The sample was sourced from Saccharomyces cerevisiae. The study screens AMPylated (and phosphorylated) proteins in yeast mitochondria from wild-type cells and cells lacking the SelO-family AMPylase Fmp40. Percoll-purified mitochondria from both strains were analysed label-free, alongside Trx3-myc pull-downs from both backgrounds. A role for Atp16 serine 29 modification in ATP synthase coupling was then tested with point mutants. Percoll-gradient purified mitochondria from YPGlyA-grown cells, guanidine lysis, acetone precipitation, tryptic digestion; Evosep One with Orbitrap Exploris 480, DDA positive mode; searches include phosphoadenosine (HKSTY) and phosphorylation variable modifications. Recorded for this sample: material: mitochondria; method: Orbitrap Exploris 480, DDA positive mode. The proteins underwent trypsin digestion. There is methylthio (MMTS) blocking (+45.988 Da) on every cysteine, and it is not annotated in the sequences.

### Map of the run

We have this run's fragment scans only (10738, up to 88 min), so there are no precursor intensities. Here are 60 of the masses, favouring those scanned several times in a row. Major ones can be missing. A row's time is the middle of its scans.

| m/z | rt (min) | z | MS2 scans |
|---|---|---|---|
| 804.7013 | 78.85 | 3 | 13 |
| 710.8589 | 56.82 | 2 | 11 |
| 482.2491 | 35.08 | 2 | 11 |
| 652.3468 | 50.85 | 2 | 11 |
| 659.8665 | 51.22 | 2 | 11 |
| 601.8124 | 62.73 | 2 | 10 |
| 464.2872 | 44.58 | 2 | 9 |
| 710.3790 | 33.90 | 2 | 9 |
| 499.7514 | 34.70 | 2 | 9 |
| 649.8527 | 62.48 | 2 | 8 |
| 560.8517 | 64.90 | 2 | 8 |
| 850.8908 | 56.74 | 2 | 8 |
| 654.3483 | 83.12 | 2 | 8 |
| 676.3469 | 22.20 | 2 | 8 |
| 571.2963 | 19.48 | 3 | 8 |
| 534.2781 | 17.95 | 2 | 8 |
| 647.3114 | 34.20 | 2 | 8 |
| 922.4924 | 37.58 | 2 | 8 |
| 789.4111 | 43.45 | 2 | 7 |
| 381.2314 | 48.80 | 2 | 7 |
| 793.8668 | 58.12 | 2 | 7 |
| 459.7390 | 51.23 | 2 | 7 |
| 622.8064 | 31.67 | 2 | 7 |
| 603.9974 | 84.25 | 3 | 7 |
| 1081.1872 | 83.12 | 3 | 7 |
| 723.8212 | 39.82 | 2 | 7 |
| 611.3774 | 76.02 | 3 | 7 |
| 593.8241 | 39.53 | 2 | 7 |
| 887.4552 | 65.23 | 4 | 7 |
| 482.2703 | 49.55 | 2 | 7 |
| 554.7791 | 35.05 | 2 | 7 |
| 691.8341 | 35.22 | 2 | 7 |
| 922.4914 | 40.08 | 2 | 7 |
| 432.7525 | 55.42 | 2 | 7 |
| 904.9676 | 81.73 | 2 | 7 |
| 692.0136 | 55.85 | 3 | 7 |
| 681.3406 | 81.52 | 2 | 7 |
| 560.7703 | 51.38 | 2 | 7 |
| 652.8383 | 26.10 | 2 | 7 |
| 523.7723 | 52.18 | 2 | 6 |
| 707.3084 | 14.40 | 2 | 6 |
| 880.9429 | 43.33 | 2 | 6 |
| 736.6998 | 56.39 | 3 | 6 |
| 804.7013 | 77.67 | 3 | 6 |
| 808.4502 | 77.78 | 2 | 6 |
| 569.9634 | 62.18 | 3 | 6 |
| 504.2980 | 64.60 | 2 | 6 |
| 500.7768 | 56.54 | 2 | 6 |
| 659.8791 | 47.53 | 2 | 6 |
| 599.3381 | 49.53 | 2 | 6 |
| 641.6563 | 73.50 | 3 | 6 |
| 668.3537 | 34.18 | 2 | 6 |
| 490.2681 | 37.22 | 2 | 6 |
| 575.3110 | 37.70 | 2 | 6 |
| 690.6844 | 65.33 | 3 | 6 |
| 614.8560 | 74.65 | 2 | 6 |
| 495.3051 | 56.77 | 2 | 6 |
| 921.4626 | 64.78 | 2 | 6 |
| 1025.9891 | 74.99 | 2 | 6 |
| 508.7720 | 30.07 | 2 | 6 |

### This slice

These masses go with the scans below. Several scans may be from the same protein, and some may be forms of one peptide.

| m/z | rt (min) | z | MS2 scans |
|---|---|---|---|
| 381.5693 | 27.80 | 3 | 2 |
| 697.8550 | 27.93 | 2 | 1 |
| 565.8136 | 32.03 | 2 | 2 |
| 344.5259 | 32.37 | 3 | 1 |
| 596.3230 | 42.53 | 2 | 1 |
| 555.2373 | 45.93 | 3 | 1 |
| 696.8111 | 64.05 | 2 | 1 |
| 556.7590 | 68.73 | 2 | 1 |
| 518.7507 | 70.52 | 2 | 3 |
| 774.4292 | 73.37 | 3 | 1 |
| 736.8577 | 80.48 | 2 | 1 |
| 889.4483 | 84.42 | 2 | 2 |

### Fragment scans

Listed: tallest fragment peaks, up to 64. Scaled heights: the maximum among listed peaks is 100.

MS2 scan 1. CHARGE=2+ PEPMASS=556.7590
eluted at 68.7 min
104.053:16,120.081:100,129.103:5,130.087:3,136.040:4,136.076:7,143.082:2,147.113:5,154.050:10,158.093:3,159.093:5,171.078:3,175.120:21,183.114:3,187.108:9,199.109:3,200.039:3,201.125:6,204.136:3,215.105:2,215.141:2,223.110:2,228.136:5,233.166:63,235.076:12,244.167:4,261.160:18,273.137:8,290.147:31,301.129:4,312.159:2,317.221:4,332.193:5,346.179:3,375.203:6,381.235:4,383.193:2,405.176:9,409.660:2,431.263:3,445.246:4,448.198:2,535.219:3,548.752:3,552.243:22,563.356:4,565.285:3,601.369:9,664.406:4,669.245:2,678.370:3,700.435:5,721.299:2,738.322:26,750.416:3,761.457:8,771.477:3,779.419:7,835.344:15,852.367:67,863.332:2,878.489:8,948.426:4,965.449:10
Proposed sequence: FLNWFDDR, 99%
Annotated peaks: y1 = 175.120, y2 = 290.147, y3 = 405.176, y4 = 552.243, y5 = 738.322, y6 = 852.367, y7 = 965.449, b2 = 261.160, b3 = 375.203, y1-17 = 158.093, y4-17 = 535.219, y5-17 = 721.299, y6-17 = 835.344, y7-17 = 948.426, a2 = 233.166, internal-LN = 228.136, internal-NW-28 = 273.137, internal-NW = 301.129, internal-NWF = 448.198, imm F = 120.081, imm W = 159.093

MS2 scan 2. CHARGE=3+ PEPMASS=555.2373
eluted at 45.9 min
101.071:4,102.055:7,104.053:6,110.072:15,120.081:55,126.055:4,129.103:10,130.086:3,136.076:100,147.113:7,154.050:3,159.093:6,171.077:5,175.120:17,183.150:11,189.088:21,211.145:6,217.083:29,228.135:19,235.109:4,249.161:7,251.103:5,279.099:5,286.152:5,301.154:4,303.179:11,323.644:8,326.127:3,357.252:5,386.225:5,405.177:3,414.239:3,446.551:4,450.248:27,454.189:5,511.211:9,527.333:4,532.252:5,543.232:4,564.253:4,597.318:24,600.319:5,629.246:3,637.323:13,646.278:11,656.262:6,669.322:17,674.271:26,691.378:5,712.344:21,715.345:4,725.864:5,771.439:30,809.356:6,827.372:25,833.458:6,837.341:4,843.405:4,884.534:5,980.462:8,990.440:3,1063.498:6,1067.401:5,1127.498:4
Proposed sequence: MGHGAGYYDDFFQR, 99%
Annotated peaks: y1 = 175.120, y2 = 303.179, y3 = 450.248, y4 = 597.318, y5 = 712.344, y6 = 827.372, y7 = 990.440, b3 = 326.127, b5 = 454.189, b6 = 511.211, b7 = 674.271, b8 = 837.341, b10 = 1067.401, y2-17 = 286.152, y6-18 = 809.356, b7-18 = 656.262, a7 = 646.278, internal-YD-28 = 251.103, internal-YD = 279.099, imm Q = 101.071, imm M = 104.053, imm H = 110.072, imm F = 120.081, imm Y = 136.076

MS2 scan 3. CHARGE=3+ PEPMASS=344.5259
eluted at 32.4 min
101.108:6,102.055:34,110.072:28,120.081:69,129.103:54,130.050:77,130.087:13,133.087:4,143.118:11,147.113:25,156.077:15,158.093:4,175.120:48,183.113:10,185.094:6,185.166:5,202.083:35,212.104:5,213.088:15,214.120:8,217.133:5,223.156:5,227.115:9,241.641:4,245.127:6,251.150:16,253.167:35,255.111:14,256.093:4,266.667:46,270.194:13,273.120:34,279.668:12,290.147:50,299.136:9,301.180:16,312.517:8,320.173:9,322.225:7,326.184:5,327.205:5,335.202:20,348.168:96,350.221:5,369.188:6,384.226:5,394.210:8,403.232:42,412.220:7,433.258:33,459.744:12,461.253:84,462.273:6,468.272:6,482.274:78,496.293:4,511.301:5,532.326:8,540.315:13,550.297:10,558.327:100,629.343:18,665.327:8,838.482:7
Proposed sequence: LRPDFLDR, 99%
Annotated peaks: y1 = 175.120, y2 = 290.147, y3 = 403.232, y4 = 550.297, y5 = 665.327, y7^2+ = 459.744, b2 = 270.194, b4 = 482.274, b4^2+ = 241.641, b5 = 629.343, y1-17 = 158.093, y2-17 = 273.120, b2-17 = 253.167, b3-17 = 350.221, internal-RPD = 369.188, imm F = 120.081

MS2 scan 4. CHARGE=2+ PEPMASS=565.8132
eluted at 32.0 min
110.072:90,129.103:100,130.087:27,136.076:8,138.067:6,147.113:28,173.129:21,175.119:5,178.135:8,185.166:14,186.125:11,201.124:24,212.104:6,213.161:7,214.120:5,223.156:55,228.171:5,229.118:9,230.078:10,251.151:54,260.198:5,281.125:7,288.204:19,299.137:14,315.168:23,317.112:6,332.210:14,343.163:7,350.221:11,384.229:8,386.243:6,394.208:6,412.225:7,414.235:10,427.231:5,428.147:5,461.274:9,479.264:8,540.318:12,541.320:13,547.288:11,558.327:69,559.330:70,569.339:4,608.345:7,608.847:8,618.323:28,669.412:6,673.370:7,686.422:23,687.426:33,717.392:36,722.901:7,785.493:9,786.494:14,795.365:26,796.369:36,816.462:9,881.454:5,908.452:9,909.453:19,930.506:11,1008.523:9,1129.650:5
Proposed sequence: SLNVVAGSDLR, 99%
Annotated peaks: y1 = 175.119, y2 = 288.204, y5 = 547.288, y6 = 618.323, y7 = 717.392, y8 = 816.462, y9 = 930.506, b2 = 201.124, b3 = 315.168, b4 = 414.235, a2 = 173.129, a4 = 386.243

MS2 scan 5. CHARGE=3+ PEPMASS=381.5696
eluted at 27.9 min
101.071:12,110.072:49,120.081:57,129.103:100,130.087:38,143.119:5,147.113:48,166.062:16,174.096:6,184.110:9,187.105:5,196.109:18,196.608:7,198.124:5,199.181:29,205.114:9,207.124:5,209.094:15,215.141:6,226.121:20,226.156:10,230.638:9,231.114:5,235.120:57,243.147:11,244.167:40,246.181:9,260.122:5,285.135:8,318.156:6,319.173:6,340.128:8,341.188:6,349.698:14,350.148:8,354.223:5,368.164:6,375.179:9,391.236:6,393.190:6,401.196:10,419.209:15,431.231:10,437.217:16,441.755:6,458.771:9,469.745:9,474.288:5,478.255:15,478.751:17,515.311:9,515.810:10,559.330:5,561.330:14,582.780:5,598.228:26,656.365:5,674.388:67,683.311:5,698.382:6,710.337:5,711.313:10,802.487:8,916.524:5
Proposed sequence: LLNKPSVFPK, 99%
Annotated peaks: y1 = 147.113, y2 = 244.167, y3 = 391.236, y6 = 674.388, y7 = 802.487, y8 = 916.524, y8^2+ = 458.771, y9^2+ = 515.311, y1-18 = 129.103, y1-17 = 130.087, y5-18 = 559.330, b4-18^2+ = 226.156, b8-17^2+ = 441.755, a2 = 199.181, internal-PSVF = 431.231, imm F = 120.081, y9^2+ M+1 = 515.810

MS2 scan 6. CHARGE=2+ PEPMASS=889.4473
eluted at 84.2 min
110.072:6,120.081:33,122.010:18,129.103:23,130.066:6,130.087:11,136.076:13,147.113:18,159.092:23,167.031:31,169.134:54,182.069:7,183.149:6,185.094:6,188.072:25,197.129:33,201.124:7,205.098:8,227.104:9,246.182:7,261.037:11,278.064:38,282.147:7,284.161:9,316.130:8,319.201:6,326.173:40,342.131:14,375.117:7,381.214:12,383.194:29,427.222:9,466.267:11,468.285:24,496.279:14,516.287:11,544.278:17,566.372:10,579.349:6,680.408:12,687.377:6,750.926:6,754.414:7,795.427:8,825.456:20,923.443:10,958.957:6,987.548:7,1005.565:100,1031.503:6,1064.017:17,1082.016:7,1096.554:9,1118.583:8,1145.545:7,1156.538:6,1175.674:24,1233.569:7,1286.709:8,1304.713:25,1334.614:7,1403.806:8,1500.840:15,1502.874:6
Proposed sequence: CQPVEGLPLDTLFTAK, 99%
Annotated peaks: y1 = 147.113, y3 = 319.201, y4 = 466.267, y5 = 579.349, y6 = 680.408, y7 = 795.427, y9 = 1005.565, y11 = 1175.674, y12 = 1304.713, y14 = 1500.840, y14^2+ = 750.926, b2 = 278.064, b3 = 375.117, y1-18 = 129.103, y1-17 = 130.087, y2-17 = 201.124, y9-18 = 987.548, y12-18 = 1286.709, b2-17 = 261.037, a1 = 122.010, internal-PVE = 326.173, internal-PVEG = 383.194, internal-PLDT = 427.222, internal-PVEGL = 496.279, internal-PLDTLF = 687.377, imm F = 120.081

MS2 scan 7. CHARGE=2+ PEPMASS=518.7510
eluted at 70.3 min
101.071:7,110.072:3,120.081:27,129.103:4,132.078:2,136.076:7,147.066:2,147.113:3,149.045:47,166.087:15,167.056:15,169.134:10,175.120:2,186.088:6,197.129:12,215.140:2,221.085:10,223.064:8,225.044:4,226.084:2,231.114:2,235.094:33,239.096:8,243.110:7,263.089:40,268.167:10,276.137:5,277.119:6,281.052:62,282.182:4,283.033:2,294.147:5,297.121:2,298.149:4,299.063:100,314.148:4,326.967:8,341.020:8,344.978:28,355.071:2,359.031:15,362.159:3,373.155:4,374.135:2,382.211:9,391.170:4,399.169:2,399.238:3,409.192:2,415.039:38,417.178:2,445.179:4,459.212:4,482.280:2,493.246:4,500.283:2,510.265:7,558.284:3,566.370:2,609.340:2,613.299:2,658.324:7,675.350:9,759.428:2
Proposed sequence: LCVPVANQF, 99%
Annotated peaks: y1 = 166.087, y2 = 294.147, y6 = 675.350, b2 = 263.089, b3 = 362.159, b4 = 459.212, b5 = 558.284, y2-18 = 276.137, y2-17 = 277.119, y6-17 = 658.324, a2 = 235.094, internal-PVA = 268.167, internal-ANQ = 314.148, internal-PVAN = 382.211, imm Q = 101.071, imm F = 120.081

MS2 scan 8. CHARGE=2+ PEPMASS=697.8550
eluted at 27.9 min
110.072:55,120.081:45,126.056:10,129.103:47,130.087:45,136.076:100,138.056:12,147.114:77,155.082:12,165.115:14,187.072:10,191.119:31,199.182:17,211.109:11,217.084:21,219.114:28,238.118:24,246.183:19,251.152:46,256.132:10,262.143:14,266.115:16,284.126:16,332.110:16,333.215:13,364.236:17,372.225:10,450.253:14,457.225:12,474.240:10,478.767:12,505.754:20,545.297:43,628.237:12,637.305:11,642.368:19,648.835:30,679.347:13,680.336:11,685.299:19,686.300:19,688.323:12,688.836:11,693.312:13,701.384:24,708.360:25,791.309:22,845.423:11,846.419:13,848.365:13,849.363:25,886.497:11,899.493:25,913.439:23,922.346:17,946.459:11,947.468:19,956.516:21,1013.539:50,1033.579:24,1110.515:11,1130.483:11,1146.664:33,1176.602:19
Proposed sequence: FAYGGPNSQQVVK, 99%
Annotated peaks: y1 = 147.114, y2 = 246.183, y8 = 899.493, y8^2+ = 450.253, y9 = 956.516, y9^2+ = 478.767, y10 = 1013.539, y11 = 1176.602, b2 = 219.114, y1-18 = 129.103, y1-17 = 130.087, a2 = 191.119, imm F = 120.081, imm Y = 136.076

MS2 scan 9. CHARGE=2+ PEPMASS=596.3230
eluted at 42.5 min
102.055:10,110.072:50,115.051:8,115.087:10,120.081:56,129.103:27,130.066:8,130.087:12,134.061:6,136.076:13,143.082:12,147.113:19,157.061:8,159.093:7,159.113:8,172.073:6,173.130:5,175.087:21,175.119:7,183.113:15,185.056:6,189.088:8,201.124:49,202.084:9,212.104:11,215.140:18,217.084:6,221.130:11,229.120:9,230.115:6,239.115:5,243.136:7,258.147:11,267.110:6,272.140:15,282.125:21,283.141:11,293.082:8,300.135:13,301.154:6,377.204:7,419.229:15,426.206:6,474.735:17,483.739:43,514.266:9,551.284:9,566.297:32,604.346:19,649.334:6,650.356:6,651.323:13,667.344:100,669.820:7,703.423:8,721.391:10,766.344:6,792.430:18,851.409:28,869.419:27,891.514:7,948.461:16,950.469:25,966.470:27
Proposed sequence: AASAVAAVFEQK, 99%
Annotated peaks: y1 = 147.113, y4 = 551.284, y5 = 650.356, y6 = 721.391, y7 = 792.430, b2 = 143.082, b3 = 230.115, b4 = 301.154, y1-18 = 129.103, y1-17 = 130.087, y2-17 = 258.147, b3-18 = 212.104, b4-18 = 283.141, a2 = 115.087, imm E = 102.055, imm F = 120.081

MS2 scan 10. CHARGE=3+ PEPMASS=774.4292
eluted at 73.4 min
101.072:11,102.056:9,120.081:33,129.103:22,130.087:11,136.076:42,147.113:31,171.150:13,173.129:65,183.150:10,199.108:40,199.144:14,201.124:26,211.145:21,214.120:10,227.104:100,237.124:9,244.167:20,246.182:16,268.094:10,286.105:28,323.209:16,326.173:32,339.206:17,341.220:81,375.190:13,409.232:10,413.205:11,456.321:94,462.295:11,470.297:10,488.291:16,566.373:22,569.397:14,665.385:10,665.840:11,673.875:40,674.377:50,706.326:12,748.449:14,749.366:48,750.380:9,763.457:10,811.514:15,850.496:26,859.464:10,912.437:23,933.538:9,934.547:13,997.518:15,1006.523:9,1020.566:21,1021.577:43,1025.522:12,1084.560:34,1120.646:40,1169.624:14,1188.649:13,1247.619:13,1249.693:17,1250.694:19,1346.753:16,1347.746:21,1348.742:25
Proposed sequence: VGLSIVNVEQIDNENQIPLVK, 90%
Annotated peaks: y1 = 147.113, y2 = 246.182, y4 = 456.321, y5 = 569.397, y7 = 811.514, y10 = 1169.624, b5 = 470.297, y1-17 = 130.087, b4-18 = 339.206, b10-18 = 1021.577, b12-18 = 1249.693, a2 = 129.103, imm Q = 101.072, imm E = 102.056, b12-18 M+1 = 1250.694

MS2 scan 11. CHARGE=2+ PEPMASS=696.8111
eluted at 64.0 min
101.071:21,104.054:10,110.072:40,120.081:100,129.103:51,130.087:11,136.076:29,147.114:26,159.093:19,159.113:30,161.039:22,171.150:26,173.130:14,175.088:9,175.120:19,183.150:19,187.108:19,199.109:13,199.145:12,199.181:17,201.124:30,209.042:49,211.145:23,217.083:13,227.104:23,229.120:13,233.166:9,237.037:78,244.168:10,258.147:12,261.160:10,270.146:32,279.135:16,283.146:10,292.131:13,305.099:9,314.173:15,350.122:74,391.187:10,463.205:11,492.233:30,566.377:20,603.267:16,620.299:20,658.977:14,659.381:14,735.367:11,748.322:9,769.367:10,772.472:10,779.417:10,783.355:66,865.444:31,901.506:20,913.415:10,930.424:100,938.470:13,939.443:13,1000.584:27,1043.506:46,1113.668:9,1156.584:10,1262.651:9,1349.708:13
Proposed sequence: SCLLFYQTDEK, 99%
Annotated peaks: y1 = 147.114, y3 = 391.187, y4 = 492.233, y5 = 620.299, y6 = 783.355, y7 = 930.424, y8 = 1043.506, y9 = 1156.584, b2 = 237.037, b3 = 350.122, b4 = 463.205, y1-18 = 129.103, y1-17 = 130.087, y2-18 = 258.147, y5-17 = 603.267, a2 = 209.042, internal-TD = 217.083, internal-LF-28 = 233.166, internal-LF = 261.160, internal-YQ = 292.131, imm Q = 101.071, imm F = 120.081, imm Y = 136.076

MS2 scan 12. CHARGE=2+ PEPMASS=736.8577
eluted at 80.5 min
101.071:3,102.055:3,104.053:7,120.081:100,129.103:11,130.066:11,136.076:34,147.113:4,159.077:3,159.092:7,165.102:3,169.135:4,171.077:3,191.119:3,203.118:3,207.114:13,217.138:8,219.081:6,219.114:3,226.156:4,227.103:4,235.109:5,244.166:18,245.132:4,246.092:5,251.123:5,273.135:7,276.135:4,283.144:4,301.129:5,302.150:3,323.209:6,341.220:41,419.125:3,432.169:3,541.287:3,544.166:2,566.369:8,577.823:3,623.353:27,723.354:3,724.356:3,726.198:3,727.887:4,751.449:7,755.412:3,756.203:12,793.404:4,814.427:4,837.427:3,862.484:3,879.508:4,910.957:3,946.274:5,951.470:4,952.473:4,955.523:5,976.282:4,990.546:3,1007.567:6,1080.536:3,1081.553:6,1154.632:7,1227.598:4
Proposed sequence: DMDGVSIFYNLAK, 90%
Annotated peaks: y1 = 147.113, y6 = 755.412, y8 = 955.523, b4 = 419.125, y1-18 = 129.103, a2 = 219.081, imm M = 104.053, imm F = 120.081, imm Y = 136.076

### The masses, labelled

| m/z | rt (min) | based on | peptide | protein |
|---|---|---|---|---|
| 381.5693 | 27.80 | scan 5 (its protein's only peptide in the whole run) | LLNKPSVFPK | MRPL31 (rests on one peptide) |
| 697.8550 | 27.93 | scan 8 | FAYGGPNSQQVVK | DAP2 |
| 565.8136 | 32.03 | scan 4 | SLNVVAGSDLR | CDC19 |
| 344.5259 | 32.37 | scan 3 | LRPDFLDR | DPP1 |
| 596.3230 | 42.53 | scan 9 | AASAVAAVFEQK | CDC19 |
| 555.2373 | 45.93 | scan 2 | MGHGAGYYDDFFQR | FAU1 |
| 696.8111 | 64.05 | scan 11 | SCLLFYQTDEK | CMC1 |
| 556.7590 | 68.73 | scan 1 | FLNWFDDR | STT3 |
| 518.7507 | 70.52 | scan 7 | LCVPVANQF | QCR7 |
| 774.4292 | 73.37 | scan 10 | VGLSIVNVEQIDNENQIPLVK | AIM23 |
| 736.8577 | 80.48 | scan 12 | DMDGVSIFYNLAK | NGL1 |
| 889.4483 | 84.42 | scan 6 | CQPVEGLPLDTLFTAK | DPP1 |

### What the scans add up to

- Scans 3 and 6: 2 peptides of Diacylglycerol pyrophosphate phosphatase 1 (DPP1, Q05521). These scans cover residues 124-147 of its 289 residues.
- Scans 4 and 9: 2 peptides of Pyruvate kinase 1 (CDC19, P00549). These scans cover residues 9-19 and 383-394 of its 500 residues.